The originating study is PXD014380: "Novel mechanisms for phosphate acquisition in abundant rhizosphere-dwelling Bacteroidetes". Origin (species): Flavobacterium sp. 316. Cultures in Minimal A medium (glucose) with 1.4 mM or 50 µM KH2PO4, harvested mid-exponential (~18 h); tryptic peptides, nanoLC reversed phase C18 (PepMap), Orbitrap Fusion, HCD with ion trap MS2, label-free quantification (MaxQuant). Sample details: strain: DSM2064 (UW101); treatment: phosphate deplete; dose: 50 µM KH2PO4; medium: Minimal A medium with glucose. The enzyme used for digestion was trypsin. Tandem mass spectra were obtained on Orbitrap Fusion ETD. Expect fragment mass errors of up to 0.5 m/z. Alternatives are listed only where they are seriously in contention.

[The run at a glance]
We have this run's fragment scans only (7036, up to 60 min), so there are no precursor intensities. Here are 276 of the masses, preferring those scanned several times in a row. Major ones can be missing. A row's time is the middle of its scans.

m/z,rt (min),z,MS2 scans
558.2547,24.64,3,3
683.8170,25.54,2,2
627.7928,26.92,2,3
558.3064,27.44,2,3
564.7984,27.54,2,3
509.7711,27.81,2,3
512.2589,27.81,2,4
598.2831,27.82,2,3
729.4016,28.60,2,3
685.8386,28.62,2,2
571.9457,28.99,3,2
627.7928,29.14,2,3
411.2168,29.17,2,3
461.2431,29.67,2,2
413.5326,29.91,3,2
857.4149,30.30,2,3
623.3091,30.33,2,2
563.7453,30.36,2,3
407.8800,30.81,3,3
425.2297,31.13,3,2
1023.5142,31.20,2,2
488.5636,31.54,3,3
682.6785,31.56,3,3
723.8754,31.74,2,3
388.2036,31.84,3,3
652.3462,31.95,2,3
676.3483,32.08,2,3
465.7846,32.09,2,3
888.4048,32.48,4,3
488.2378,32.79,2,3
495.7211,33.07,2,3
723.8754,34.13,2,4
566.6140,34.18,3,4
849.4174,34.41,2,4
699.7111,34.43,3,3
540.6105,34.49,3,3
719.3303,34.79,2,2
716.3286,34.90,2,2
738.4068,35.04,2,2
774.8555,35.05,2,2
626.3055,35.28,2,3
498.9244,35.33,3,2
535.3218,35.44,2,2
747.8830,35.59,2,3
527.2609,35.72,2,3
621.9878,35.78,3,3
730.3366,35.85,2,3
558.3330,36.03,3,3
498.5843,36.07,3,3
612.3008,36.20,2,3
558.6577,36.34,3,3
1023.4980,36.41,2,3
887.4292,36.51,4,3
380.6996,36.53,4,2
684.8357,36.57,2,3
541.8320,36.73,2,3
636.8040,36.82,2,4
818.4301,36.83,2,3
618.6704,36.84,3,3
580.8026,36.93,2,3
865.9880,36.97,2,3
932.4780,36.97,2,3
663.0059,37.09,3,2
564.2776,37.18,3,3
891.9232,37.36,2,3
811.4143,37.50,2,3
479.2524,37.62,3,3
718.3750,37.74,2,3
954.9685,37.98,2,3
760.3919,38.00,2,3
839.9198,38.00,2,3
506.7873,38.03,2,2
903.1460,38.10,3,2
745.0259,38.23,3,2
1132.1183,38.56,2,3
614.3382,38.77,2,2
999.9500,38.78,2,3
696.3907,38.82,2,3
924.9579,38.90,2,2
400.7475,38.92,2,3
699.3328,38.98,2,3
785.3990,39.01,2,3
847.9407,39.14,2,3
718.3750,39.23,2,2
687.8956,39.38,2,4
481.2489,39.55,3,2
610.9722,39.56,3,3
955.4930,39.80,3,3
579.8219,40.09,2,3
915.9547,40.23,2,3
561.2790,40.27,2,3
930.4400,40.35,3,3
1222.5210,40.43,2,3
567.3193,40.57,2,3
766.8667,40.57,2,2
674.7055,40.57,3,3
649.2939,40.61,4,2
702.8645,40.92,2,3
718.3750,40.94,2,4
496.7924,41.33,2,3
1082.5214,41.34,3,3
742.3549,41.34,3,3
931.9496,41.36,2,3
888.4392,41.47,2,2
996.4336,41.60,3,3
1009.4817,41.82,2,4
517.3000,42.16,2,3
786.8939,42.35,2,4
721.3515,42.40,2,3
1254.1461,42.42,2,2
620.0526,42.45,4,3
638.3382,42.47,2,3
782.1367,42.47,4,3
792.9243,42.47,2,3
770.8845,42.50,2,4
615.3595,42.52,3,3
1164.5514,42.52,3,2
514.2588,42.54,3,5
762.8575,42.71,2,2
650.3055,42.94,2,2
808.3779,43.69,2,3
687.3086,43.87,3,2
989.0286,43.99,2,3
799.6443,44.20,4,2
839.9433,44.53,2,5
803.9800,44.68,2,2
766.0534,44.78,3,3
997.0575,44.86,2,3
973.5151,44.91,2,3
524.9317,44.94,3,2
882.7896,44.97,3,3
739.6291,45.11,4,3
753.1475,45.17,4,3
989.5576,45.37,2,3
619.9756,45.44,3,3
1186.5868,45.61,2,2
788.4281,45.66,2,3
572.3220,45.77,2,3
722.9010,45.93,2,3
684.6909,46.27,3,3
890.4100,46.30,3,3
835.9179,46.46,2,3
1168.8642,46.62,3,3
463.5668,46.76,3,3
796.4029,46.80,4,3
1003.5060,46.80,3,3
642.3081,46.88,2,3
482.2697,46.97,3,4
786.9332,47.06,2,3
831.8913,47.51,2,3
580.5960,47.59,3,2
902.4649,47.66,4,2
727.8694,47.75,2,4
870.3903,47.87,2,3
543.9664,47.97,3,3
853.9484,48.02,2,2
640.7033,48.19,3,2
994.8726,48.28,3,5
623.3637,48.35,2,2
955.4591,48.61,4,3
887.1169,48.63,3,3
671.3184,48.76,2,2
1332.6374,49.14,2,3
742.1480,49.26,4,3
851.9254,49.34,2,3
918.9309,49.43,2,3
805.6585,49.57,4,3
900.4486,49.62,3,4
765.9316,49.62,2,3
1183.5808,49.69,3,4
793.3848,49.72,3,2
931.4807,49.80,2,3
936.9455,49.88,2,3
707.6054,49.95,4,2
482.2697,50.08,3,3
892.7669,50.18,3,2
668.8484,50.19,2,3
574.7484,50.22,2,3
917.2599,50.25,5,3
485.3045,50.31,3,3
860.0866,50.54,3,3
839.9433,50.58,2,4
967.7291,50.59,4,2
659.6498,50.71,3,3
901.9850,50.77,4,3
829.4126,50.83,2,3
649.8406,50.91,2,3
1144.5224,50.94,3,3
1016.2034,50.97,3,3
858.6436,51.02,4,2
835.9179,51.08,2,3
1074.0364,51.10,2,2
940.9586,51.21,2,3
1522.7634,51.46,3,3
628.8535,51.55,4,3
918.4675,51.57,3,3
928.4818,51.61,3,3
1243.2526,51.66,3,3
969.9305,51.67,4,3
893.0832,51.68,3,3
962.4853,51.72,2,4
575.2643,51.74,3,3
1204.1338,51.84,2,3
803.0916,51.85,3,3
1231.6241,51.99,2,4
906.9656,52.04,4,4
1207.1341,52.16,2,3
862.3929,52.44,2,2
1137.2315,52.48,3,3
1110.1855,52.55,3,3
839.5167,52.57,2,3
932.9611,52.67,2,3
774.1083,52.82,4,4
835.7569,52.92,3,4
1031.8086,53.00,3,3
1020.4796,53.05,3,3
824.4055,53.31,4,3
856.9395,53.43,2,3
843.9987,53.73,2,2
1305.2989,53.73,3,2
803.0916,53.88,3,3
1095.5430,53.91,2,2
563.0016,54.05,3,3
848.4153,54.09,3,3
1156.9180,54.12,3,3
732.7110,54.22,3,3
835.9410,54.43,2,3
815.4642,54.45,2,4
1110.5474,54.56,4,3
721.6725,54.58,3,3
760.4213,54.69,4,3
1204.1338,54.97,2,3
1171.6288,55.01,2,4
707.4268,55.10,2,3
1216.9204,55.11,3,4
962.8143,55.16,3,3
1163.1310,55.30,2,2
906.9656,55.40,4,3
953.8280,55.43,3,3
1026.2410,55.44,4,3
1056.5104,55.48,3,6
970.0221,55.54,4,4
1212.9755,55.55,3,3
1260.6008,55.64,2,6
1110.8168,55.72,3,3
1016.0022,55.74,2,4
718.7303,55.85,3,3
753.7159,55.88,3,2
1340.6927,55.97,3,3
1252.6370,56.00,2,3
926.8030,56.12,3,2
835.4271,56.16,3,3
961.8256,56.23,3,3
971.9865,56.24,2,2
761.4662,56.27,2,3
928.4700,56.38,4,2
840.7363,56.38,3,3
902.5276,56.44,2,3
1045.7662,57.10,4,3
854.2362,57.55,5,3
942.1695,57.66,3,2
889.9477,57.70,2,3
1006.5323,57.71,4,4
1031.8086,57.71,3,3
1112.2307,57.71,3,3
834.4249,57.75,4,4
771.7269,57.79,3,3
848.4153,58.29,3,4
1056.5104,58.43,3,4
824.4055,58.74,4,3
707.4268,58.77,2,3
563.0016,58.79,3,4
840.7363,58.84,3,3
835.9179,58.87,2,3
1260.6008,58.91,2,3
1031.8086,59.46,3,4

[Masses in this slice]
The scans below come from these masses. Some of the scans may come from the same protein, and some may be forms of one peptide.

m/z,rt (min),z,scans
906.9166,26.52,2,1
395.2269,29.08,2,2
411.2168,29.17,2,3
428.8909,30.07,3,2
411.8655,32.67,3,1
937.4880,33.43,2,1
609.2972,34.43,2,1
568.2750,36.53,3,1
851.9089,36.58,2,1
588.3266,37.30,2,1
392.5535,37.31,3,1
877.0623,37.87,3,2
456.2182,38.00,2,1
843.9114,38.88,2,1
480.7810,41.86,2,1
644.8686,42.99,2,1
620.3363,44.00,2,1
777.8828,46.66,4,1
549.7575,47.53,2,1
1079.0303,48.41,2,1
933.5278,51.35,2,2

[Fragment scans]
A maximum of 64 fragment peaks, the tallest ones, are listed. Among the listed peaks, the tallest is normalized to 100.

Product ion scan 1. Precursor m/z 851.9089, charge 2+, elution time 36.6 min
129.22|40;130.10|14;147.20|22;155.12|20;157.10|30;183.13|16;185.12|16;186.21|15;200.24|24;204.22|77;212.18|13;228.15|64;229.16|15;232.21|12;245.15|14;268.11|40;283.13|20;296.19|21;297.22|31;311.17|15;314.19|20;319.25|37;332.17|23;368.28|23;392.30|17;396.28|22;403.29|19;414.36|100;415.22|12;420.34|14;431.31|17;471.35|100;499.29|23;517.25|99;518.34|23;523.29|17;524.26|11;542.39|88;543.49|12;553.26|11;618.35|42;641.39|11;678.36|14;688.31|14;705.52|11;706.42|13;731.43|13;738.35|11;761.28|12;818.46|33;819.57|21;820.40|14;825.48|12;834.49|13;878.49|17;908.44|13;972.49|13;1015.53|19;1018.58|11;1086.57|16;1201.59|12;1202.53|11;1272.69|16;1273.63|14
Matched peaks: 147.20 (y1), 204.22 (y2), 319.25 (y3), 420.34 (y4), 517.25 (y5), 618.35 (y6), 731.43 (y7), 878.49 (y8), 1015.53 (y9), 1086.57 (y10), 1201.59 (y11), 1272.69 (y12), 185.12 (b2), 332.17 (b3), 431.31 (b4), 688.31 (b7), 825.48 (b8), 972.49 (b9), 129.22 (y1-H2O), 314.19 (b3-H2O), 157.10 (a2), 403.29 (a4 or y4-NH3), 499.29 (y5-H2O or y9-H2O++), 518.34 (y5 M+1), 1202.53 (y11 M+1), 1273.63 (y12 M+1)
Proposed sequence: SPM(ox)VADAHFITPTDGK, very high, 99%
Source protein: a variant or close relative of Endonuclease I (BWK62_11260, A0A246G8Y2, Flavobacterium columnare)

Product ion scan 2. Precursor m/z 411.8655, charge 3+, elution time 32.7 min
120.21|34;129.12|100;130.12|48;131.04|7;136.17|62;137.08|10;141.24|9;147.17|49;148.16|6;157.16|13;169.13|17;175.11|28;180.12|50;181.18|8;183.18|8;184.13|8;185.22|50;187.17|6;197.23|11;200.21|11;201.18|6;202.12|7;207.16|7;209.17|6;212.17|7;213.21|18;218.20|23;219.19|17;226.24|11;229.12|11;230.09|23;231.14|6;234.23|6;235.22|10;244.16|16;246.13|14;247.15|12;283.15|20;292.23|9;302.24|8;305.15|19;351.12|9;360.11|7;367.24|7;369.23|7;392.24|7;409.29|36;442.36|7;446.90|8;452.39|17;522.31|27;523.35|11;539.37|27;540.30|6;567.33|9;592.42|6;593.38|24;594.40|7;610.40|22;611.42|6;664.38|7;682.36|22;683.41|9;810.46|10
Matched peaks: 147.17 (y1), 218.20 (y2), 305.15 (y3), 452.39 (y4), 567.33 (y5), 682.36 (y6), 810.46 (y7), 129.12 (y1-H2O), 200.21 (y2-H2O), 664.38 (y6-H2O), 120.21 (imm. F), 136.17 (imm. Y), 683.41 (y6 M+1)
Proposed sequence: LM(ox)YKDDFSAK, very high, 99%
Source protein: CubicO group peptidase, beta-lactamase class C family (SAMN02927916_2815, A0ABY0LUA5, Flavobacterium anhuiense)

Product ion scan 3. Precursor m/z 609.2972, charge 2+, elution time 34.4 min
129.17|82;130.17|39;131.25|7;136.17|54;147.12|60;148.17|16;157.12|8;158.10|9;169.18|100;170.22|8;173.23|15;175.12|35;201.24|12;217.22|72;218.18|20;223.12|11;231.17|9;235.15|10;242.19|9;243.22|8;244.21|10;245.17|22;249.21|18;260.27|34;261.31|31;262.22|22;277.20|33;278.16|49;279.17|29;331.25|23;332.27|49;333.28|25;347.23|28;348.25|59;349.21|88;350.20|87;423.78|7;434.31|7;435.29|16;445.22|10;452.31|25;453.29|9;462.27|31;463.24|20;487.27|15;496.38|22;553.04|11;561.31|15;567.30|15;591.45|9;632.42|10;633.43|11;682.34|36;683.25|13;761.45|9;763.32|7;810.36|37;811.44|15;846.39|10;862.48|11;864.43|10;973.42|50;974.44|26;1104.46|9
Relative to scan 2, the neutral mass is about 15.99 Da lighter. Recurring here: scan 2's y1, y2, y4, y5, y6 and y7.
Matched peaks: 147.12 (y1), 218.18 (y2), 452.31 (y4), 567.30 (y5), 682.34 (y6), 810.36 (y7), 973.42 (y8), 487.27 (y8++), 1104.46 (y9), 553.04 (y9++), 245.17 (b2), 129.17 (y1-H2O), 434.31 (y4-H2O), 435.29 (y4-NH3), 217.22 (a2), 136.17 (imm. Y), 453.29 (y4 M+1), 683.25 (y6 M+1), 811.44 (y7 M+1), 974.44 (y8 M+1)
Proposed sequence: LMYKDDFSAK, very high, 99%
Source protein: CubicO group peptidase, beta-lactamase class C family (SAMN02927916_2815, A0ABY0LUA5, Flavobacterium anhuiense)

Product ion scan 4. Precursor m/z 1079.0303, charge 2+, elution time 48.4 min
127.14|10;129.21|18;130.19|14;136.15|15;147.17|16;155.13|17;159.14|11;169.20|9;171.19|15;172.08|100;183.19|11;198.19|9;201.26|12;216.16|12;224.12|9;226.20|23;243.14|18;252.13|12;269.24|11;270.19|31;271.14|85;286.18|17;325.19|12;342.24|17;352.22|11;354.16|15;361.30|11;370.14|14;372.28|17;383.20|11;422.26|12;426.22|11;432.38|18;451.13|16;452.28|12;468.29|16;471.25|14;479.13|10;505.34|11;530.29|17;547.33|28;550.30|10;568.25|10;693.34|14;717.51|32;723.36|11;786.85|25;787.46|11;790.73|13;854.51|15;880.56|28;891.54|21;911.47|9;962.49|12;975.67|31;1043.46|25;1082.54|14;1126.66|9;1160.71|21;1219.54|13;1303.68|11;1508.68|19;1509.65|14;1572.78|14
Matched peaks: none
Proposed sequence: not identified

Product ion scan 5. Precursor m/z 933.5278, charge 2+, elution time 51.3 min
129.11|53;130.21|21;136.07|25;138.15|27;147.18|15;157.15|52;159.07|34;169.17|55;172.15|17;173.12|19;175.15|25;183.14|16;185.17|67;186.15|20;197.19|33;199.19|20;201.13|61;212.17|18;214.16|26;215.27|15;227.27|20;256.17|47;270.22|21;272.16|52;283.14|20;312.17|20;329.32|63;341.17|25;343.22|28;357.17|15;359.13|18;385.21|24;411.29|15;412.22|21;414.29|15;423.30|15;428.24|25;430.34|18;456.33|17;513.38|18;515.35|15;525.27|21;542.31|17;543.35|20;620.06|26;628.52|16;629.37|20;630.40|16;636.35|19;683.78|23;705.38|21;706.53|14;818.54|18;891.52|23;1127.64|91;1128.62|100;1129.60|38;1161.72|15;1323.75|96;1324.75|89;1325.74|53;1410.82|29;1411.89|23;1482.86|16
Matched peaks: 175.15 (y1), 329.32 (y3), 428.24 (y4), 542.31 (y5), 705.38 (y6), 818.54 (y7), 1127.64 (y10), 1323.75 (y12), 1410.82 (y13), 185.17 (b2), 256.17 (b3), 385.21 (b4), 456.33 (b5), 543.35 (b6), 1161.72 (b12), 214.16 (y2-H2O), 312.17 (y3-NH3), 411.29 (y4-NH3), 157.15 (a2), 357.17 (a4), 515.35 (a6), 525.27 (b6-H2O or y5-NH3), 136.07 (imm. Y), 1411.89 (y13 M+1)
Proposed sequence: AIAEASPVPVILYNVPGR, very high, 99%
Source protein: 4-hydroxy-tetrahydrodipicolinate synthase (dapA, A0A444VSP4, Flavobacterium anhuiense)

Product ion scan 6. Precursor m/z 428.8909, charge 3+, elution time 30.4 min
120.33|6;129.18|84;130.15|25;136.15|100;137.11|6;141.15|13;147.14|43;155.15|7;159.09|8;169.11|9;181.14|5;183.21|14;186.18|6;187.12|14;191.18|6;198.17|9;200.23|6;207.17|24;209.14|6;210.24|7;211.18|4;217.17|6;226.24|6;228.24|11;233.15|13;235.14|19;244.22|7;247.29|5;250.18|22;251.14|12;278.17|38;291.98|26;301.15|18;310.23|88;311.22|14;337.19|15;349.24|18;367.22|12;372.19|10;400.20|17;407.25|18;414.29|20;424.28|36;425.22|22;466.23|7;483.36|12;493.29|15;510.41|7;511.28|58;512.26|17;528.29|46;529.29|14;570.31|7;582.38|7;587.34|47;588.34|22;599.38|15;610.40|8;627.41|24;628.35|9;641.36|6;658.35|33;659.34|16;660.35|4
Matched peaks: 147.14 (y1), 310.23 (y2), 424.28 (y3), 587.34 (y4), 658.35 (y5), 228.24 (b2), 414.29 (b4), 528.29 (b5), 627.41 (b6), 129.18 (y1-H2O), 407.25 (y3-NH3), 641.36 (y5-NH3), 210.24 (b2-H2O), 200.23 (a2), 136.15 (imm. Y), 588.34 (y4 M+1), 628.35 (b6 M+1), 659.34 (y5 M+1)
Proposed sequence: KVGENVAYNYK, very high, 99%
Source protein: Cysteine-rich secretory protein family protein (SAMN02927916_2546, A0ABY0LSF8, Flavobacterium anhuiense)

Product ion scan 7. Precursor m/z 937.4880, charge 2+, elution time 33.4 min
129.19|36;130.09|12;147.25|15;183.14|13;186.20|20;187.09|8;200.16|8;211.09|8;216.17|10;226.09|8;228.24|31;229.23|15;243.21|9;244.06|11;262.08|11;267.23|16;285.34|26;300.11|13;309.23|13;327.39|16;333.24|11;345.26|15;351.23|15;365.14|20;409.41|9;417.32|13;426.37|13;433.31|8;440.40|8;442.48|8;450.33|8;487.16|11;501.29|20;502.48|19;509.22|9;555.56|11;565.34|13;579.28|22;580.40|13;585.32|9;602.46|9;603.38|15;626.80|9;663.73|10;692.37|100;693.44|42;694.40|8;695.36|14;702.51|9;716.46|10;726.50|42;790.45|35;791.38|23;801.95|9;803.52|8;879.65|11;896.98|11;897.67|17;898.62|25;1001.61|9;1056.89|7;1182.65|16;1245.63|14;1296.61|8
Matched peaks: none
Proposed sequence: unassigned

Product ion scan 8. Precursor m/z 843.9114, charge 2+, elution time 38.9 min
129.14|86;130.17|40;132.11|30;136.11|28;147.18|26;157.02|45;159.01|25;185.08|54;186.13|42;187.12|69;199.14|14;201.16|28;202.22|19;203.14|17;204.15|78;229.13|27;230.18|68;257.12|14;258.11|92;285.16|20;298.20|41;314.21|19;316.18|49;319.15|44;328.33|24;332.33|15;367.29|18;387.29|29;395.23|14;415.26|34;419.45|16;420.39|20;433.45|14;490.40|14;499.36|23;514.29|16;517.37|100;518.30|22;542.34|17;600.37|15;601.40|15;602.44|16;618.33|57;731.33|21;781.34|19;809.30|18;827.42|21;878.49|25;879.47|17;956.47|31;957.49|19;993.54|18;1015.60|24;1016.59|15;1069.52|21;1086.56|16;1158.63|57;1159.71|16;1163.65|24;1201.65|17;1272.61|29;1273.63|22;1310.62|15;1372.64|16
Compared with scan 1, the neutral mass is about 16.00 Da lighter. The peaks in common include that scan's y5, y6, y7, y8, y9, y10, y11 and y12. Shifted by that mass: that scan's b3 to 316.18, b4 to 415.26, b8 to 809.30, b9 to 956.47.
Matched peaks: 147.18 (y1), 204.15 (y2), 319.15 (y3), 517.37 (y5), 618.33 (y6), 731.33 (y7), 878.49 (y8), 1015.60 (y9), 1086.56 (y10), 1201.65 (y11), 1272.61 (y12), 185.08 (b2), 316.18 (b3), 415.26 (b4), 809.30 (b8), 956.47 (b9), 1069.52 (b10), 129.14 (y1-H2O), 187.12 (y2-NH3), 600.37 (y6-H2O), 298.20 (b3-H2O), 157.02 (a2), 387.29 (a4), 499.36 (y5-H2O or y9-H2O++), 518.30 (y5 M+1), 879.47 (y8 M+1), 957.49 (b9 M+1), 1016.59 (y9 M+1), 1273.63 (y12 M+1)
Proposed sequence: SPMVADAHFITPTDGK, very high, 99%
Source protein: a variant or close relative of Endonuclease I (BWK62_11260, A0A246G8Y2, Flavobacterium columnare)

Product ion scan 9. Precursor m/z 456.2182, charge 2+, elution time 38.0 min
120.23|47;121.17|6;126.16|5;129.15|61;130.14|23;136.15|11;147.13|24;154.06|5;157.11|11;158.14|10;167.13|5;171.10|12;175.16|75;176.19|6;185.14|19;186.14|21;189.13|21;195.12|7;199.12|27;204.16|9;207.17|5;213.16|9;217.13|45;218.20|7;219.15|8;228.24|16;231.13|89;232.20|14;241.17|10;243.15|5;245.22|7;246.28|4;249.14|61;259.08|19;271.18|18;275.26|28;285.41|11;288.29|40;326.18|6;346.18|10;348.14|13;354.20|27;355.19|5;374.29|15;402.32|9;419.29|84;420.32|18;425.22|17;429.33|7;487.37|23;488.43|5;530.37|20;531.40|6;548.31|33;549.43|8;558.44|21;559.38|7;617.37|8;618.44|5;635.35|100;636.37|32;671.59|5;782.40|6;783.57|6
Matched peaks: 175.16 (y1), 288.29 (y2), 419.29 (y3), 548.31 (y4), 635.35 (y5), 782.40 (y6), 157.11 (y1-H2O), 271.18 (y2-NH3), 617.37 (y5-H2O), 259.08 (b2-H2O), 346.18 (b3-H2O), 249.14 (a2), 120.23 (imm. F), 420.32 (y3 M+1), 549.43 (y4 M+1), 636.37 (y5 M+1)
Proposed sequence: EFSEMIR, very high, 99%
Source protein: 4-hydroxy-tetrahydrodipicolinate synthase (dapA, A0A444VSP4, Flavobacterium anhuiense)

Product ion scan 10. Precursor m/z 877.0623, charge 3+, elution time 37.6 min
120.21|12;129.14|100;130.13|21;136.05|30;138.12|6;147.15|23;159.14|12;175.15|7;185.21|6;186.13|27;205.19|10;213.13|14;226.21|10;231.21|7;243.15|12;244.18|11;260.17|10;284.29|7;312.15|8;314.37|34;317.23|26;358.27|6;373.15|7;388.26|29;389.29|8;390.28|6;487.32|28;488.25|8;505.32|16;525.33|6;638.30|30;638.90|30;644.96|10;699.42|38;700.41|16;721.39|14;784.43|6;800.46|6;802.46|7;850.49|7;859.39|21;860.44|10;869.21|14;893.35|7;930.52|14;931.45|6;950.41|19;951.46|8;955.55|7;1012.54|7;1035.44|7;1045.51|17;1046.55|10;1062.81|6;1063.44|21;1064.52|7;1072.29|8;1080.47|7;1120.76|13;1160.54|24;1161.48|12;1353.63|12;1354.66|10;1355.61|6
Matched peaks: 147.15 (y1), 260.17 (y2), 317.23 (y3), 159.14 (y3++), 388.26 (y4), 487.32 (y5), 699.42 (y7), 859.39 (y8), 930.52 (y9), 1045.51 (y10), 1160.54 (y11), 644.96 (y12++), 869.21 (y16++), 1012.54 (y19++), 1120.76 (y21++), 205.19 (b2), 505.32 (b5), 721.39 (b7), 893.35 (b9), 950.41 (b10), 1063.44 (b11), 850.49 (b16++), 129.14 (y1-H2O), 243.15 (y2-NH3), 373.15 (b4-NH3), 1035.44 (a11), 136.05 (imm. Y), 389.29 (y4 M+1), 700.41 (y7 M+1), 860.44 (y8 M+1), 931.45 (y9 M+1), 951.46 (b10 M+1), 1046.55 (y10 M+1), 1064.52 (b11 M+1), 1161.48 (y11 M+1)
Proposed sequence: FGGKDTDGDGIYDKDDAC(cam)PDVAGLK, very high, 99%
Source protein: Outer membrane porin F (oprF_1, A0AAC9CZF7, Flavobacterium anhuiense)

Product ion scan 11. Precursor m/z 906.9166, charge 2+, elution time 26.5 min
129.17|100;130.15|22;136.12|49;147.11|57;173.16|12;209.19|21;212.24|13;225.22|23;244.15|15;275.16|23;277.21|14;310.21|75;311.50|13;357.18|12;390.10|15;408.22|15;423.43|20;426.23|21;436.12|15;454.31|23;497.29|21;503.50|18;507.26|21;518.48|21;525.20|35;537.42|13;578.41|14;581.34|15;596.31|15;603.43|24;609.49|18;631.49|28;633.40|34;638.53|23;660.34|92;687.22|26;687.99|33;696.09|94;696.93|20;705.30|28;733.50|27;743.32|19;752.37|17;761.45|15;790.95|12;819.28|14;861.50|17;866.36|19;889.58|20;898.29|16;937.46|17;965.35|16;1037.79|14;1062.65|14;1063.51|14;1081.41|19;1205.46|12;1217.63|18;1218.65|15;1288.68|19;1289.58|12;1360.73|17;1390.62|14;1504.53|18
Matched peaks: 147.11 (y1), 310.21 (y2), 423.43 (y3), 1217.63 (y10), 609.49 (y10++), 1288.68 (y11), 454.31 (b5), 525.20 (b6), 596.31 (b7), 733.50 (b8), 861.50 (b9), 1205.46 (b12), 603.43 (b12++), 660.34 (b13++), 1390.62 (b14), 696.09 (b14++), 129.17 (y1-H2O), 1063.51 (y9-NH3), 212.24 (b3-H2O), 436.12 (b5-H2O), 507.26 (b6-H2O), 578.41 (b7-H2O), 426.23 (a5), 497.29 (a6), 705.30 (y6-H2O or a8), 898.29 (p-H2O++), 136.12 (imm. Y), 1218.65 (y10 M+1), 1289.58 (y11 M+1)
Proposed sequence: GTASHAAHQNDDNALYK, very high, 99%
Source protein: Succinyl-diaminopimelate desuccinylase (dapE, A0AAC9GLL2, Flavobacterium anhuiense)

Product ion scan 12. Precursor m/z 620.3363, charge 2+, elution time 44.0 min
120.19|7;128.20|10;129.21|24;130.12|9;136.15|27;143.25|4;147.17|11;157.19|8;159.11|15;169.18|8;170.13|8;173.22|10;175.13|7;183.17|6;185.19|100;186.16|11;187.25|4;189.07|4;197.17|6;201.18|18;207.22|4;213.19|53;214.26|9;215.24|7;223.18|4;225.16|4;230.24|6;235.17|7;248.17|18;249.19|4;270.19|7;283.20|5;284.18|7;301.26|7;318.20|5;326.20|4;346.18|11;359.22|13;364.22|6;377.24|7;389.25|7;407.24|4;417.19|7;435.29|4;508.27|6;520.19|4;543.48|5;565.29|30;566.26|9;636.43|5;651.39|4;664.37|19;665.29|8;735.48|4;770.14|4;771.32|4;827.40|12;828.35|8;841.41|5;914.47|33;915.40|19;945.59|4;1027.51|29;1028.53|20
Matched peaks: 147.17 (y1), 248.17 (y2), 377.24 (y3), 508.27 (y4), 565.29 (y5), 283.20 (y5++), 664.37 (y6), 827.40 (y7), 914.47 (y8), 1027.51 (y9), 213.19 (b2), 326.20 (b3), 129.21 (y1-H2O), 230.24 (y2-H2O), 359.22 (y3-H2O), 185.19 (a2), 136.15 (imm. Y), 566.26 (y5 M+1), 665.29 (y6 M+1), 828.35 (y7 M+1), 915.40 (y8 M+1), 1028.53 (y9 M+1)
Proposed sequence: LVISYVGMETK, very high, 99%
Source protein: TonB-dependent receptor, plug (NU08_2201, A0A444VYC0, Flavobacterium anhuiense)

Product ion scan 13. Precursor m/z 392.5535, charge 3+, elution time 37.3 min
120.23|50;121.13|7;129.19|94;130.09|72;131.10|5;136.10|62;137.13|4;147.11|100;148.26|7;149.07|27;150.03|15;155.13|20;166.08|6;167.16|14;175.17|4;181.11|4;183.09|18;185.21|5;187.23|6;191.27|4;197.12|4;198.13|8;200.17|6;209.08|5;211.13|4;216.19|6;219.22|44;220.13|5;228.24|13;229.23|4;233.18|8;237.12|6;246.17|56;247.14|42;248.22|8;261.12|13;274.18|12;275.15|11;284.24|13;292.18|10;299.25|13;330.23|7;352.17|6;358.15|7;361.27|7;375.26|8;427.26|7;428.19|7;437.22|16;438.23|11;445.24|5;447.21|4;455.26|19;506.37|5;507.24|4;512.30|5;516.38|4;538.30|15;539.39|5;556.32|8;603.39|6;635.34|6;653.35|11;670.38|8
Matched peaks: 147.11 (y1), 246.17 (y2), 506.37 (y4), 361.27 (y6++), 292.18 (b2), 455.26 (b3), 556.32 (b4), 670.38 (b5), 129.19 (y1-H2O), 274.18 (b2-H2O), 437.22 (b3-H2O), 538.30 (b4-H2O), 427.26 (a3), 228.24 (b3++ or y2-H2O), 120.23 (imm. F), 136.10 (imm. Y), 539.39 (b4-H2O M+1)
Proposed sequence: KYYTNIFVK, very high, 99%
Source protein: Cysteine-rich secretory protein family protein (SAMN02927916_2546, A0ABY0LSF8, Flavobacterium anhuiense)

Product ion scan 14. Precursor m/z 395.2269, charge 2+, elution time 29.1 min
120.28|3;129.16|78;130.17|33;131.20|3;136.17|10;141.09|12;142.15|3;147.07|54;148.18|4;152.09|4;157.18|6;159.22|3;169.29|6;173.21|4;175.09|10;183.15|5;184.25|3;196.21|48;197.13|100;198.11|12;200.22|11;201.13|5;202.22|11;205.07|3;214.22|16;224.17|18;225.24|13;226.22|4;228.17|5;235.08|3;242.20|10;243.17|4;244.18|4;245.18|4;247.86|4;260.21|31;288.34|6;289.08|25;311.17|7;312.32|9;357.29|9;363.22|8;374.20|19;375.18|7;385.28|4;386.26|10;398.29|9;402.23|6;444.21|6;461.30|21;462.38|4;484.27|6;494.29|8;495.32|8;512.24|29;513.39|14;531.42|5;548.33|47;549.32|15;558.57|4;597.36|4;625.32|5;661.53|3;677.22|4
Matched peaks: 147.07 (y1), 260.21 (y2), 374.20 (y3), 461.30 (y4), 548.33 (y5), 242.20 (b2), 129.16 (y1-H2O), 357.29 (y3-NH3), 444.21 (y4-NH3), 224.17 (b2-H2O), 311.17 (b3-H2O), 398.29 (b4-H2O), 512.24 (b5-H2O), 625.32 (b6-H2O), 214.22 (a2), 386.26 (p-H2O++), 375.18 (y3 M+1), 462.38 (y4 M+1), 549.32 (y5 M+1)
Proposed sequence: QISSNIK, very high, 99%
Source protein: TonB-dependent receptor, plug (NU08_2201, A0A444VYC0, Flavobacterium anhuiense)

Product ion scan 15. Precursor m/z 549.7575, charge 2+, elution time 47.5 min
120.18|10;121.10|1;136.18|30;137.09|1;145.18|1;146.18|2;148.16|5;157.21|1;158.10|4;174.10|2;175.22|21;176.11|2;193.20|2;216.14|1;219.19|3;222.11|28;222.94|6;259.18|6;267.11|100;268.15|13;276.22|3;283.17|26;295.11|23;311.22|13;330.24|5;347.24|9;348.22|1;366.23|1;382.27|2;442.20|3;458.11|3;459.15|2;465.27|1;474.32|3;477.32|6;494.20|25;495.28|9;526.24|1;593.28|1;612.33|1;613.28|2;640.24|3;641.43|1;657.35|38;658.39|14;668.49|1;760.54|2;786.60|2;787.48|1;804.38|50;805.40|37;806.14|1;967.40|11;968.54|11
Matched peaks: 175.22 (y1), 276.22 (y2), 347.24 (y3), 494.20 (y4), 657.35 (y5), 804.38 (y6), 967.40 (y7), 295.11 (b2), 442.20 (b3), 158.10 (y1-NH3), 259.18 (y2-NH3), 330.24 (y3-NH3), 477.32 (y4-NH3), 640.24 (y5-NH3), 267.11 (a2), 120.18 (imm. F), 136.18 (imm. Y), 495.28 (y4 M+1), 641.43 (y5-NH3 M+1), 658.39 (y5 M+1)
Proposed sequence: MYFYFATR, very high, 99%
Source protein: Endonuclease I (BWK62_11260, A0A246G8Y2, Flavobacterium columnare)

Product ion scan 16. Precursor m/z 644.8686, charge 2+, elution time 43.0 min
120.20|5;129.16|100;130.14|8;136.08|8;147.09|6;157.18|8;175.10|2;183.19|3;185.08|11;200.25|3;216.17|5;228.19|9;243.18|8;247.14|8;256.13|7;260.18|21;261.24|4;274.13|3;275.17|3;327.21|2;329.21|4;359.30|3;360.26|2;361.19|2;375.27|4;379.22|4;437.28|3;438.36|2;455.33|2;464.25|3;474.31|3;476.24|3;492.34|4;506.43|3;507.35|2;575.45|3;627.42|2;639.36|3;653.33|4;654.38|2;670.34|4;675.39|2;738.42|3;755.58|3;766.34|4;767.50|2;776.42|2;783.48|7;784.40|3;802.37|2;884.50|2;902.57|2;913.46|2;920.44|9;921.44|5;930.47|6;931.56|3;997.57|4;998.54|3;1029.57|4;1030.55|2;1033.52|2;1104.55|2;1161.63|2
Relative to scan 13, this peptide measures about 113.08 Da heavier. The peaks in common include scan 13's b3 and b5. Moved by the same mass: scan 13's y1 to 260.18 (y2 here), y2 to 359.30 (y3 here).
Matched peaks: 260.18 (y2), 359.30 (y3), 506.43 (y4), 997.57 (y8), 455.33 (b3), 670.34 (b5), 783.48 (b6), 930.47 (b7), 1029.57 (b8), 243.18 (y2-NH3), 274.13 (b2-H2O), 437.28 (b3-H2O), 653.33 (b5-NH3), 766.34 (b6-NH3), 913.46 (b7-NH3), 120.20 (imm. F), 136.08 (imm. Y), 654.38 (b5-NH3 M+1), 767.50 (b6-NH3 M+1), 784.40 (b6 M+1), 931.56 (b7 M+1), 998.54 (y8 M+1), 1030.55 (b8 M+1)
Proposed sequence: KYYTNIFVKL, very high, 99%
Source protein: Cysteine-rich secretory protein family protein (SAMN02927916_2546, A0ABY0LSF8, Flavobacterium anhuiense)

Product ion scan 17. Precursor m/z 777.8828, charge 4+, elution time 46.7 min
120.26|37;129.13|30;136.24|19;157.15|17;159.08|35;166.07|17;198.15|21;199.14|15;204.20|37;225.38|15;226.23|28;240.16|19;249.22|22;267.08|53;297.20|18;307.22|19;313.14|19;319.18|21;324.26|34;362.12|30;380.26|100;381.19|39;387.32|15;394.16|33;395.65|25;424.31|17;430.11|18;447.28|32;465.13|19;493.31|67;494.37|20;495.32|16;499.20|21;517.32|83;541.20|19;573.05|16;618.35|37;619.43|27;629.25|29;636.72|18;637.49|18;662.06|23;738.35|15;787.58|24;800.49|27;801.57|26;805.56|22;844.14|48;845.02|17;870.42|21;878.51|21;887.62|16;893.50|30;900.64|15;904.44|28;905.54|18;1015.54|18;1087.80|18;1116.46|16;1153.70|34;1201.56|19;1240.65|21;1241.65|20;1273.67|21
Compared with scan 8, the neutral mass is about 1421.69 Da heavier. Shared peaks include that scan's y2, y3, y5, y6, y8, y9 and y11.
Matched peaks: 204.20 (y2), 319.18 (y3), 517.32 (y5), 618.35 (y6), 878.51 (y8), 1015.54 (y9), 1201.56 (y11), 800.49 (y15++), 844.14 (y16++), 267.08 (b2), 380.26 (b3), 493.31 (b4), 805.56 (b7), 904.44 (b8), 1116.46 (b20++), 129.13 (y1-H2O), 249.22 (b2-H2O), 362.12 (b3-H2O), 120.26 (imm. F), 494.37 (b4 M+1), 905.54 (b8 M+1)
Proposed sequence: EHIIPQSVFNEQSPMVADAHFITPTDGK, very high, 99%
Source protein: a variant or close relative of Endonuclease I (BWK62_11260, A0A246G8Y2, Flavobacterium columnare)

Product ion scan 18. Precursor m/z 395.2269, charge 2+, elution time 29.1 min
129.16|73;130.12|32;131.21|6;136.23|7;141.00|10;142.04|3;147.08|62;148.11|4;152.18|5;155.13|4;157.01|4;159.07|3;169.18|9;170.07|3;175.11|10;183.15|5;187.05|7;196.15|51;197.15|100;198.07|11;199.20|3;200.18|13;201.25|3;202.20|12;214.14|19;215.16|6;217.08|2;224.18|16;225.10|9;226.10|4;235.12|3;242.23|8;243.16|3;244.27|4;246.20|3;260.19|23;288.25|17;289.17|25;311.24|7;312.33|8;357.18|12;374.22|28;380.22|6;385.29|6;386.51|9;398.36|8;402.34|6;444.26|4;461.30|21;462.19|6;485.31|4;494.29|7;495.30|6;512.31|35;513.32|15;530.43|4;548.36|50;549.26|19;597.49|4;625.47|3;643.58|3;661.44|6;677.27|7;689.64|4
The same precursor as scan 14 and at about the same time. Recurring here: scan 14's b2, y1, y2, y3, y4 and y5.
Matched peaks: 147.08 (y1), 260.19 (y2), 374.22 (y3), 461.30 (y4), 548.36 (y5), 661.44 (y6), 242.23 (b2), 129.16 (y1-H2O), 357.18 (y3-NH3), 444.26 (y4-NH3), 224.18 (b2-H2O), 311.24 (b3-H2O), 512.31 (b5-H2O), 214.14 (a2), 386.51 (p-H2O++), 462.19 (y4 M+1), 513.32 (b5-H2O M+1), 549.26 (y5 M+1)
Proposed sequence: QISSNIK, very high, 99%
Source protein: TonB-dependent receptor, plug (NU08_2201, A0A444VYC0, Flavobacterium anhuiense)

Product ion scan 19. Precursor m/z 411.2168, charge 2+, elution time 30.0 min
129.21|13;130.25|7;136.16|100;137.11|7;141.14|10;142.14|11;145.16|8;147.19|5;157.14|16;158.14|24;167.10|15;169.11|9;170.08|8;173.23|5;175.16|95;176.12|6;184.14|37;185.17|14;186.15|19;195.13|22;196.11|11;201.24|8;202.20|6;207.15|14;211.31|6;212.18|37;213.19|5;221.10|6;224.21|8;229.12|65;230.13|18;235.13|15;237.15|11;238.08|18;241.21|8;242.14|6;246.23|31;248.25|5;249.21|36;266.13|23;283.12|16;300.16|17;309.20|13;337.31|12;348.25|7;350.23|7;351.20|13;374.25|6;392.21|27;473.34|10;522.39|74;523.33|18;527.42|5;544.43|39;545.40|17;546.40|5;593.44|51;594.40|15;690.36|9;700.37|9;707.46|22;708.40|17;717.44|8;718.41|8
Matched peaks: 175.16 (y1), 246.23 (y2), 522.39 (y4), 593.44 (y5), 707.46 (y6), 229.12 (b2), 300.16 (b3), 157.14 (y1-H2O), 158.14 (y1-NH3), 392.21 (y3-NH3), 212.18 (b2-NH3), 283.12 (b3-NH3), 201.24 (a2), 136.16 (imm. Y), 523.33 (y4 M+1), 594.40 (y5 M+1)
Proposed sequence: NNAIYAR, very high, 98%
Source protein: Endonuclease I (BWK62_11260, A0A246G8Y2, Flavobacterium columnare)

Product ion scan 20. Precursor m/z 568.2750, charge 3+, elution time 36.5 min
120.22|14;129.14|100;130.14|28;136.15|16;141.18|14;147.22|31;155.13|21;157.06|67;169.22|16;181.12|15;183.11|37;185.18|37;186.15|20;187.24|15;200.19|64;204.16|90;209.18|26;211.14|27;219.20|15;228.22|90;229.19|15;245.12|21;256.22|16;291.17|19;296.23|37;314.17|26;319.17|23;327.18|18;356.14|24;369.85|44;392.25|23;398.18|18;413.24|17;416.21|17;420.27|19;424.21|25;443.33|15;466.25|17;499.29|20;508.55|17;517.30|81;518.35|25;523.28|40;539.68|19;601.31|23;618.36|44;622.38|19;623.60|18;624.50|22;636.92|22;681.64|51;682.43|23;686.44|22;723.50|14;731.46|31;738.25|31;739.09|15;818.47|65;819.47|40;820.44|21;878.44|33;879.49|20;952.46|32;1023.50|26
Same neutral mass as scan 1, in a different charge state and at about the same time. Shared peaks include that scan's y1, y2, y3, y4, y5, y6, y7 and y8.
Matched peaks: 147.22 (y1), 204.16 (y2), 319.17 (y3), 420.27 (y4), 517.30 (y5), 618.36 (y6), 731.46 (y7), 878.44 (y8), 508.55 (y9++), 636.92 (y12++), 686.44 (y13++), 185.18 (b2), 129.14 (y1-H2O), 314.17 (b3-H2O), 157.06 (a2), 413.24 (b8++ or b4-H2O), 499.29 (y5-H2O or y9-H2O++), 601.31 (y11++ or y6-NH3), 120.22 (imm. F), 518.35 (y5 M+1), 879.49 (y8 M+1)
Proposed sequence: SPM(ox)VADAHFITPTDGK, very high, 99%
Source protein: a variant or close relative of Endonuclease I (BWK62_11260, A0A246G8Y2, Flavobacterium columnare)

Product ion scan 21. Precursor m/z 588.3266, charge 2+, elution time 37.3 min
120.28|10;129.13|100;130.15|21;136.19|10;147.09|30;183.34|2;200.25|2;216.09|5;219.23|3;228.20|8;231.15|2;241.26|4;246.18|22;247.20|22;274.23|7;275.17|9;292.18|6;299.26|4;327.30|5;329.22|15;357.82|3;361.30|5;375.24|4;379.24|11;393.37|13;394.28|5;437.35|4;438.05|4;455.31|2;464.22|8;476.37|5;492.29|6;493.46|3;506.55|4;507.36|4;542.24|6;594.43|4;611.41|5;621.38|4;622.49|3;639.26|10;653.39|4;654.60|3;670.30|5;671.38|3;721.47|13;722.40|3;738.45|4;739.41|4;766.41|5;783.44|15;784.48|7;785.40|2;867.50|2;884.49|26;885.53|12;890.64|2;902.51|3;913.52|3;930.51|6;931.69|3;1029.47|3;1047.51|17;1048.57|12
Same neutral mass as scan 13, at another charge and at about the same time. Recurring here: that scan's b2, b3, b5, y1, y2 and y6++.
Matched peaks: 147.09 (y1), 246.18 (y2), 393.37 (y3), 721.47 (y6), 361.30 (y6++), 884.49 (y7), 1047.51 (y8), 292.18 (b2), 455.31 (b3), 670.30 (b5), 783.44 (b6), 930.51 (b7), 129.13 (y1-H2O), 228.20 (y2-H2O), 375.24 (y3-H2O), 867.50 (y7-NH3), 274.23 (b2-H2O), 275.17 (b2-NH3), 437.35 (b3-H2O), 653.39 (b5-NH3), 766.41 (b6-NH3), 913.52 (b7-NH3), 902.51 (a7), 120.28 (imm. F), 136.19 (imm. Y), 394.28 (y3 M+1), 671.38 (b5 M+1), 722.40 (y6 M+1), 784.48 (b6 M+1), 885.53 (y7 M+1), 931.69 (b7 M+1), 1048.57 (y8 M+1)
Proposed sequence: KYYTNIFVK, very high, 99%
Source protein: Cysteine-rich secretory protein family protein (SAMN02927916_2546, A0ABY0LSF8, Flavobacterium anhuiense)

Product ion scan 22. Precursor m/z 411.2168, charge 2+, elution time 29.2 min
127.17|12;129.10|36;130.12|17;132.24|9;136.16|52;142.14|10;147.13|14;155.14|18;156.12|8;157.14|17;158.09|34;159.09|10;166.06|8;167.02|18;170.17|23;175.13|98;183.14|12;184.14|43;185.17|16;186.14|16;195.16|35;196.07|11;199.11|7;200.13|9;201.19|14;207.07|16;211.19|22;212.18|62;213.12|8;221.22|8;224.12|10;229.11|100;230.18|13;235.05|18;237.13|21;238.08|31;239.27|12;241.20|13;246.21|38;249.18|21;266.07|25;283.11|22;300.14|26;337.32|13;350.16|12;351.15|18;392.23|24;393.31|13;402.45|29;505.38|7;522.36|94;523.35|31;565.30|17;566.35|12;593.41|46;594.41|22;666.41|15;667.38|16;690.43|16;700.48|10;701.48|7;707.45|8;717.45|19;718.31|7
The same precursor as scan 19. Recurring here: that scan's b2, b3, y1, y2, y4, y5 and y6.
Matched peaks: 175.13 (y1), 246.21 (y2), 522.36 (y4), 593.41 (y5), 707.45 (y6), 229.11 (b2), 300.14 (b3), 157.14 (y1-H2O), 392.23 (y3-NH3), 505.38 (y4-NH3), 690.43 (y6-NH3), 211.19 (b2-H2O), 212.18 (b2-NH3), 283.11 (b3-NH3), 201.19 (a2), 402.45 (p-H2O++), 136.16 (imm. Y), 523.35 (y4 M+1), 594.41 (y5 M+1)
Proposed sequence: NNAIYAR, very high, 98%
Source protein: Endonuclease I (BWK62_11260, A0A246G8Y2, Flavobacterium columnare)

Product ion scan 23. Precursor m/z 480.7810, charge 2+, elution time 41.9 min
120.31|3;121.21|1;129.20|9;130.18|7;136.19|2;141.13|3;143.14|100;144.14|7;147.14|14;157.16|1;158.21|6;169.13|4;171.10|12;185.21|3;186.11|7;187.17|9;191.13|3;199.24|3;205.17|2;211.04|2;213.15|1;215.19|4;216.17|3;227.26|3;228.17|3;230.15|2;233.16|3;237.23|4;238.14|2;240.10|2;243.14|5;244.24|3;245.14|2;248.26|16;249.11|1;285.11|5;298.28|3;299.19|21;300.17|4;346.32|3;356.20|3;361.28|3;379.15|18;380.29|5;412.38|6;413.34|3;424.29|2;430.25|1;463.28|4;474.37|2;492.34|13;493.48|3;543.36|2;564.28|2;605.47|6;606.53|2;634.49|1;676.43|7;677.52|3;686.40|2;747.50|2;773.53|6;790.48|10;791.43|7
Matched peaks: 147.14 (y1), 248.26 (y2), 379.15 (y3), 492.34 (y4), 605.47 (y5), 676.43 (y6), 790.48 (y7), 171.10 (b2), 285.11 (b3), 356.20 (b4), 129.20 (y1-H2O), 230.15 (y2-H2O), 361.28 (y3-H2O), 773.53 (y7-NH3), 564.28 (b6-H2O), 143.14 (a2), 380.29 (y3 M+1), 493.48 (y4 M+1), 606.53 (y5 M+1), 677.52 (y6 M+1)
Proposed sequence: GINALIMTK, very high, 99%
Source protein: Acyl-CoA dehydrogenase (SAMN02927916_3523, A0ABY0LZF6, Flavobacterium anhuiense)

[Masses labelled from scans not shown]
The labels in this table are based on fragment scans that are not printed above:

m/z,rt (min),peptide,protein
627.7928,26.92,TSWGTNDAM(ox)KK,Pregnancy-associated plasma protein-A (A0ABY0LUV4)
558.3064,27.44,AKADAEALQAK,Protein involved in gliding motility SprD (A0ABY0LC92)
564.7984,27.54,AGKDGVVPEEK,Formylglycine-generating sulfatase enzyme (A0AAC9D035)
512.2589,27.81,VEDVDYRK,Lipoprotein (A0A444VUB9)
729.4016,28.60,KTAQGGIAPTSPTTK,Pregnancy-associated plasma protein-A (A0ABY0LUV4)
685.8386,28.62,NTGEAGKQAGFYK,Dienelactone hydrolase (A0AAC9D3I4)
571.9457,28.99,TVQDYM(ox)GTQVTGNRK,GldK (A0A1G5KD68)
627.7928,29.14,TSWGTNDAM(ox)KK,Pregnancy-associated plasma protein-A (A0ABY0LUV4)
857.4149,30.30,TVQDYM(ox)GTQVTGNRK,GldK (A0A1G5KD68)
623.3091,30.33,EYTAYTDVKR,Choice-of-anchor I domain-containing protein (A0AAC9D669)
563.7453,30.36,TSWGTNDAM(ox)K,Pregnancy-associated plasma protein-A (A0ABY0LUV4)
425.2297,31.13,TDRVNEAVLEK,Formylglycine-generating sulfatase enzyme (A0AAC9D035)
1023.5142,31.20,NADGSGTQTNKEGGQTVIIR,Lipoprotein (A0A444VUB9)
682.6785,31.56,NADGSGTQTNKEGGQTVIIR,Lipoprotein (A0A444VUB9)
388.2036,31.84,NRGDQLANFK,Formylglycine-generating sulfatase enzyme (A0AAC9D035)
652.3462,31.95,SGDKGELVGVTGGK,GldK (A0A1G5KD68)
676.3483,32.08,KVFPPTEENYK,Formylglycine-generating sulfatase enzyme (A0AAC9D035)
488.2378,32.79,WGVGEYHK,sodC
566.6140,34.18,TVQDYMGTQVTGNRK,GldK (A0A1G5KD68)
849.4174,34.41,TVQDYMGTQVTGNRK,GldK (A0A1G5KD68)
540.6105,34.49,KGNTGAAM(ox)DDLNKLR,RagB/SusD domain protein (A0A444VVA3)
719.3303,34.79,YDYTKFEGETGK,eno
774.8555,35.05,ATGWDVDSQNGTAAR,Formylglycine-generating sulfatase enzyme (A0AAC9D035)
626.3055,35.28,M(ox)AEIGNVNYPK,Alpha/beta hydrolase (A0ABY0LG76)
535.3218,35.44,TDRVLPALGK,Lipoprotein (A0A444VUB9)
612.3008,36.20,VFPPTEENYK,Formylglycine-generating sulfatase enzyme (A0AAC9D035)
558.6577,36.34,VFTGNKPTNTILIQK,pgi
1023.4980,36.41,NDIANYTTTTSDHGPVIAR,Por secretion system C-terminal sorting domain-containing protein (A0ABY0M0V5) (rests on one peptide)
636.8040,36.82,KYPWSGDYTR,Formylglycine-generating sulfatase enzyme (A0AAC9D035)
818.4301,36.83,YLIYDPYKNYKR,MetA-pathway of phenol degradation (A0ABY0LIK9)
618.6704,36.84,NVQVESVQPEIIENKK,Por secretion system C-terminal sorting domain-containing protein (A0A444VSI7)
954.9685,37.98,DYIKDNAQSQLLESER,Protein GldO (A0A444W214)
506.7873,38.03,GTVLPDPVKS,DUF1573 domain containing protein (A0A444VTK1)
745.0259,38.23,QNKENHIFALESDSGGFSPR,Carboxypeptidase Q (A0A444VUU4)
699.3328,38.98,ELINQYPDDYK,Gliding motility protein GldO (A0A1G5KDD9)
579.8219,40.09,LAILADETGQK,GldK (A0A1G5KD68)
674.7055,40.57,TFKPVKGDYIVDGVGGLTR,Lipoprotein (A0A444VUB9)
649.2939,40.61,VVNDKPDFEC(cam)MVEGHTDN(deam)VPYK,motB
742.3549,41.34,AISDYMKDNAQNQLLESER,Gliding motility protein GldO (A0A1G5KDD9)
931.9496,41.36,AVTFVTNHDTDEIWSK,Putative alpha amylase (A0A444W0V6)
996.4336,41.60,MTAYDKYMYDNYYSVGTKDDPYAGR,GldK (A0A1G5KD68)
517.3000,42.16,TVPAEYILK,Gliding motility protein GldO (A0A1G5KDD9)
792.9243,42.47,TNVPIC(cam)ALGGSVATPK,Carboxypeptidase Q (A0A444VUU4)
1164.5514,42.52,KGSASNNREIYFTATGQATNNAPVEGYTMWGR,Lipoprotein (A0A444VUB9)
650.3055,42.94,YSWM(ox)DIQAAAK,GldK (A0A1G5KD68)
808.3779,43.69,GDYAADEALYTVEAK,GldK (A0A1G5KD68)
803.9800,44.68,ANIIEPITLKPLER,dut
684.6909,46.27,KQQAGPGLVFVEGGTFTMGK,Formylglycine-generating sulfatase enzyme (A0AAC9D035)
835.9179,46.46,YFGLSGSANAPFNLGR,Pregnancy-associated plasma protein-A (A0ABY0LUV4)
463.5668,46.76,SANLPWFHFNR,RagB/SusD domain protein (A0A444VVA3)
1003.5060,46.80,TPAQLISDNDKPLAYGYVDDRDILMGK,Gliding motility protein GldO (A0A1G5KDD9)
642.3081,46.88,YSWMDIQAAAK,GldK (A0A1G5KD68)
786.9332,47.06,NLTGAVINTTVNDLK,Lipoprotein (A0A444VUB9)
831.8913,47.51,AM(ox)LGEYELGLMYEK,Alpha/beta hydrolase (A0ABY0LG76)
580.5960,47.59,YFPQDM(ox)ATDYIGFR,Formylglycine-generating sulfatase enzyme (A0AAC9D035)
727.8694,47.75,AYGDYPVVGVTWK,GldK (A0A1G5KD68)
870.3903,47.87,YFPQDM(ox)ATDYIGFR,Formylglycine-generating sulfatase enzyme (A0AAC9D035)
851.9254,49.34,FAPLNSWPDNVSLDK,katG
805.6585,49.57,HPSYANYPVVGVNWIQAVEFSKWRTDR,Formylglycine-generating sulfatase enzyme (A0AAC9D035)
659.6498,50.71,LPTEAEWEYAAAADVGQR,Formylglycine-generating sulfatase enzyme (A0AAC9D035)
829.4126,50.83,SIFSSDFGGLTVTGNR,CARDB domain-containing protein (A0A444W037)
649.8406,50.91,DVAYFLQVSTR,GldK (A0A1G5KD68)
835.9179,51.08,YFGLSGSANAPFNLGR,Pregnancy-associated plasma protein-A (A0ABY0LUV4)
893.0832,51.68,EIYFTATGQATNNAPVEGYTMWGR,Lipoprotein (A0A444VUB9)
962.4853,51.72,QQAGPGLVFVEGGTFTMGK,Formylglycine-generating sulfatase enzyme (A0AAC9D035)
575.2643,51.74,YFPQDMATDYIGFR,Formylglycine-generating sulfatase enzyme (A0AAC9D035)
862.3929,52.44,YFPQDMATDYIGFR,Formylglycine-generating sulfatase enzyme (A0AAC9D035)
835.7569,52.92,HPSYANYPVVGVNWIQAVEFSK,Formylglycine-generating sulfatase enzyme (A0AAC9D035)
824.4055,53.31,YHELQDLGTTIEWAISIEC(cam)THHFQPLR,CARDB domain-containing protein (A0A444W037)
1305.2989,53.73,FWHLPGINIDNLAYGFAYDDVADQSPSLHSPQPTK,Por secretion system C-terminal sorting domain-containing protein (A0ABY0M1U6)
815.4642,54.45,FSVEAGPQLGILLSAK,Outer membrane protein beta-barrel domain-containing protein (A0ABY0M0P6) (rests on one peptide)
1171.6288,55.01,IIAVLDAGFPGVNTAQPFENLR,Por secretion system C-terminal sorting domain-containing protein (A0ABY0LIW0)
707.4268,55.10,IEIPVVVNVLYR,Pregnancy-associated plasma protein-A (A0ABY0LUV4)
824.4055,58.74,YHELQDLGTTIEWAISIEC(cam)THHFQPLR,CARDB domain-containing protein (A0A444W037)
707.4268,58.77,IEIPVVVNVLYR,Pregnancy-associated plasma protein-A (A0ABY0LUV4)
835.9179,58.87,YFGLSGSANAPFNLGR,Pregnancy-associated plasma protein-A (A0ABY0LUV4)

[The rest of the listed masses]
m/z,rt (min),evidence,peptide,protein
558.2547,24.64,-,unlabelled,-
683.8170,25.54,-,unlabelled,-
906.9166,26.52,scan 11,GTASHAAHQNDDNALYK,dapE
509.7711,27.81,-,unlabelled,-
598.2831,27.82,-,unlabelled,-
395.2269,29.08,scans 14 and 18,QISSNIK,"TonB-dependent receptor, plug (A0A444VYC0)"
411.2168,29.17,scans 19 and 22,NNAIYAR,Endonuclease I (A0A246G8Y2)
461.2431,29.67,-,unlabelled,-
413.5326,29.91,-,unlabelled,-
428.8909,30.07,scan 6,KVGENVAYNYK,Cysteine-rich secretory protein family protein (A0ABY0LSF8)
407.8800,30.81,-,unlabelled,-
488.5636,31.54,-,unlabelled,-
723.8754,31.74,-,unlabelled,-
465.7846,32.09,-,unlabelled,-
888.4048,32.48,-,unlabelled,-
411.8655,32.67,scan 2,LM(ox)YKDDFSAK,"CubicO group peptidase, beta-lactamase class C family (A0ABY0LUA5)"
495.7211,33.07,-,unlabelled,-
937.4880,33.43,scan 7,unlabelled,-
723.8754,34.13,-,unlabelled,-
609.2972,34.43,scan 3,LMYKDDFSAK,"CubicO group peptidase, beta-lactamase class C family (A0ABY0LUA5)"
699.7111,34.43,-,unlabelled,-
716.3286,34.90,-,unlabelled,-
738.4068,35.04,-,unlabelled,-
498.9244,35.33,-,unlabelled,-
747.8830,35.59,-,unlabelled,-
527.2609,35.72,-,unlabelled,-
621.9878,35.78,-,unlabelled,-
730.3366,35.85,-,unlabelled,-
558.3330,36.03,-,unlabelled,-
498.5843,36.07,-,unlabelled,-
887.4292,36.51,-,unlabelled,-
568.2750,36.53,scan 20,SPM(ox)VADAHFITPTDGK,a variant or close relative of Endonuclease I (A0A246G8Y2)
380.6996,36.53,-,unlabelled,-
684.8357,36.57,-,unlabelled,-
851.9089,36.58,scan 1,SPM(ox)VADAHFITPTDGK,a variant or close relative of Endonuclease I (A0A246G8Y2)
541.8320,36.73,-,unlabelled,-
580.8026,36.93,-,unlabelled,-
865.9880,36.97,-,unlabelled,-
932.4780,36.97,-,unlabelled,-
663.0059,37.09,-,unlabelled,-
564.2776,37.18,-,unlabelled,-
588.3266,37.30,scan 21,KYYTNIFVK,Cysteine-rich secretory protein family protein (A0ABY0LSF8)
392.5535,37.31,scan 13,KYYTNIFVK,Cysteine-rich secretory protein family protein (A0ABY0LSF8)
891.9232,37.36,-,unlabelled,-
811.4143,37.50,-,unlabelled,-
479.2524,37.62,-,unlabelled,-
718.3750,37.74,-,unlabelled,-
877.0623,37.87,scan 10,FGGKDTDGDGIYDKDDAC(cam)PDVAGLK,Outer membrane porin F (A0AAC9CZF7)
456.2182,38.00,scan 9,EFSEMIR,dapA
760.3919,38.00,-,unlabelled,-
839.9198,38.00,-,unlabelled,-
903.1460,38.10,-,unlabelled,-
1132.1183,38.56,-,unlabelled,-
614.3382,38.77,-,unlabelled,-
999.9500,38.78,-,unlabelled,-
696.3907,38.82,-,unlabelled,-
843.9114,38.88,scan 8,SPMVADAHFITPTDGK,a variant or close relative of Endonuclease I (A0A246G8Y2)
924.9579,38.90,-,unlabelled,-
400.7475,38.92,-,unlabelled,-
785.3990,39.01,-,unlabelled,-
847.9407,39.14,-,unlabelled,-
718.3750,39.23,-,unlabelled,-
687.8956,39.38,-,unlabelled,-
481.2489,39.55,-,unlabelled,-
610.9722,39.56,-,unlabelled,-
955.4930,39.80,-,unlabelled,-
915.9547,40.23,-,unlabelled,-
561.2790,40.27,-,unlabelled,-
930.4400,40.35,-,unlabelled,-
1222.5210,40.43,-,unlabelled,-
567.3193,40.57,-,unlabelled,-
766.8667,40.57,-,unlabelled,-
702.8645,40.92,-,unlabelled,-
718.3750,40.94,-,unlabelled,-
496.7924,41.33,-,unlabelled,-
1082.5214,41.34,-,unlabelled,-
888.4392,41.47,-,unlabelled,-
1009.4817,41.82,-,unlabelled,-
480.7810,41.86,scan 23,GINALIMTK,Acyl-CoA dehydrogenase (A0ABY0LZF6)
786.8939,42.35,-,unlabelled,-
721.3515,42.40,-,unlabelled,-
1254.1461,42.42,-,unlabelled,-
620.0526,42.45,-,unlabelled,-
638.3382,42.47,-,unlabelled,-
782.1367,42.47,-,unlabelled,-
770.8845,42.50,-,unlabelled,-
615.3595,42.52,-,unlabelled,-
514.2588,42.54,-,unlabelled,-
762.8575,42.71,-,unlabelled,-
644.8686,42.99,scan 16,KYYTNIFVKL,Cysteine-rich secretory protein family protein (A0ABY0LSF8)
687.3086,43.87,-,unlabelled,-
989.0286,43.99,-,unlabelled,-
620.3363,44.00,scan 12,LVISYVGMETK,"TonB-dependent receptor, plug (A0A444VYC0)"
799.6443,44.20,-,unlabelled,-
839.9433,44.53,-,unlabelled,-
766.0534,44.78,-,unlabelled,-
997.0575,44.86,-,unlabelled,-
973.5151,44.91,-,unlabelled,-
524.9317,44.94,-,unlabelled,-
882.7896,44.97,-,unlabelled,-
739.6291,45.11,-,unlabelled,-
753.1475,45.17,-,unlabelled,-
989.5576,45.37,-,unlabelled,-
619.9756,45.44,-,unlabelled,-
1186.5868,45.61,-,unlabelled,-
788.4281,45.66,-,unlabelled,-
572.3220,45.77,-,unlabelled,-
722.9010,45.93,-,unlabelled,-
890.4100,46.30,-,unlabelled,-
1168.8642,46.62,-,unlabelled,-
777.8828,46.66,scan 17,EHIIPQSVFNEQSPMVADAHFITPTDGK,a variant or close relative of Endonuclease I (A0A246G8Y2)
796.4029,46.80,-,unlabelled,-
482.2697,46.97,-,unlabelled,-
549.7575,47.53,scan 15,MYFYFATR,Endonuclease I (A0A246G8Y2)
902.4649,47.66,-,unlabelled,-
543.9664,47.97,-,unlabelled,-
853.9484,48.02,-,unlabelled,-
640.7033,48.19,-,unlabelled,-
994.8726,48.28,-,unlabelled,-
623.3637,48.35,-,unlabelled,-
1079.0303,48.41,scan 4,unlabelled,-
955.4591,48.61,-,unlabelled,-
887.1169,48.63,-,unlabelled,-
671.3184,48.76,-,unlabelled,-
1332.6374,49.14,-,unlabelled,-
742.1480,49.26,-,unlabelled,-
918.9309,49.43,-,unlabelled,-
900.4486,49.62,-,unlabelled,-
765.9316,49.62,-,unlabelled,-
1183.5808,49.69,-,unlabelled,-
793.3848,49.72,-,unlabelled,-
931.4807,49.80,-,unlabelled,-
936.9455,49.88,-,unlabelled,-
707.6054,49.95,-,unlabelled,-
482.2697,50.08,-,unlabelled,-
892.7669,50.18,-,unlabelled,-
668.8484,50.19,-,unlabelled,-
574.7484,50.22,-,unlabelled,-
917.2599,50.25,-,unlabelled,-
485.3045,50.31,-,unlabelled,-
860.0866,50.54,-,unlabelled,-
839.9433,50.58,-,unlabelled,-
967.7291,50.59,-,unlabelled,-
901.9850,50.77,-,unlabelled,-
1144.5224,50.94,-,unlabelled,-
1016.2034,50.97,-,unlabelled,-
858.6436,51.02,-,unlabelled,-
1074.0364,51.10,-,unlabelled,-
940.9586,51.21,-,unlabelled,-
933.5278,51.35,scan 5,AIAEASPVPVILYNVPGR,dapA
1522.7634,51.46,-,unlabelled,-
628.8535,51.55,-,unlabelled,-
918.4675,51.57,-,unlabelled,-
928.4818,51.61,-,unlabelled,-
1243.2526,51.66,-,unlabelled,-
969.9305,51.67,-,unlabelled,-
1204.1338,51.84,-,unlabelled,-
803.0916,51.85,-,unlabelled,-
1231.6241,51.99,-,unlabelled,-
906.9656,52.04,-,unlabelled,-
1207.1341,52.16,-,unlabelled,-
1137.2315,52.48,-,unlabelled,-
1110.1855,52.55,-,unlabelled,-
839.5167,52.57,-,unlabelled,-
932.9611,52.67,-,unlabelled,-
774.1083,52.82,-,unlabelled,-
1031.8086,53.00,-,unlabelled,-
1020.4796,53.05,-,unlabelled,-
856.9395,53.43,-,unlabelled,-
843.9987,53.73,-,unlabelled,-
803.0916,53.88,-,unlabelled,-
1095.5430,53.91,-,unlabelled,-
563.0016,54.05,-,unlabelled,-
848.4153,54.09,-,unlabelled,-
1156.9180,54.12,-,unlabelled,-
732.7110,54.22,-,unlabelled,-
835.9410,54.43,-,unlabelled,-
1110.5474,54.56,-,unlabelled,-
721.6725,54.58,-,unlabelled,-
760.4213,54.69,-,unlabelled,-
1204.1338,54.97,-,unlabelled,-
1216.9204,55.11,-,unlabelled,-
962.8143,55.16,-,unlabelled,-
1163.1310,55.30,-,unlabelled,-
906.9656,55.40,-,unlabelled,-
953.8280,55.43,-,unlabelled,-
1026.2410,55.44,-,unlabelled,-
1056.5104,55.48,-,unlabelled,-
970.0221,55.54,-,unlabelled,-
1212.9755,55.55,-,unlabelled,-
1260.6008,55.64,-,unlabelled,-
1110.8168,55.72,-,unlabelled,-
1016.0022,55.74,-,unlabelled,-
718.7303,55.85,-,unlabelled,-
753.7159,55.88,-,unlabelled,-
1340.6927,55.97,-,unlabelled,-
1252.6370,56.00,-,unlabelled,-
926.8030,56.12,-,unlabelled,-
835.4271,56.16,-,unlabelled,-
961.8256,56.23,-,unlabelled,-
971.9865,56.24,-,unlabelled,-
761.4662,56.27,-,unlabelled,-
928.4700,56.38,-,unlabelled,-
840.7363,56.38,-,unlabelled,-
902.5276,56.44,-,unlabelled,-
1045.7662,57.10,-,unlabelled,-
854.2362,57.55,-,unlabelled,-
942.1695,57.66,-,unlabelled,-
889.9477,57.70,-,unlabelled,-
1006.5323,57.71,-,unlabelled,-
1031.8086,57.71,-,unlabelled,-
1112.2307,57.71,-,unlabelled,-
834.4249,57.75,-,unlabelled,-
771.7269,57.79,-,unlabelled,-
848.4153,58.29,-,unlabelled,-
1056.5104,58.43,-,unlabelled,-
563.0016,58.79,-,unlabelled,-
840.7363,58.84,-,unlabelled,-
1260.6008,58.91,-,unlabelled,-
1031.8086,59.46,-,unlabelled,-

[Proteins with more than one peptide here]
- Scans 1, 8, 15, 17, 19, 20 and 22: 4 peptides of Endonuclease I (BWK62_11260, A0A246G8Y2, Flavobacterium columnare) or of its close relatives.
- Scans 5 and 9: 2 peptides of 4-hydroxy-tetrahydrodipicolinate synthase (dapA, A0A444VSP4, Flavobacterium anhuiense). These scans cover residues 123-140 and 216-222 of its 293 residues.
- Scans 6, 13, 16 and 21: 3 peptides of Cysteine-rich secretory protein family protein (SAMN02927916_2546, A0ABY0LSF8, Flavobacterium anhuiense). These scans cover residues 114-124 and 163-172 of its 172 residues.
- Scans 12, 14 and 18: 2 peptides of TonB-dependent receptor, plug (NU08_2201, A0A444VYC0, Flavobacterium anhuiense). These scans cover residues 189-199 and 514-520 of its 1241 residues.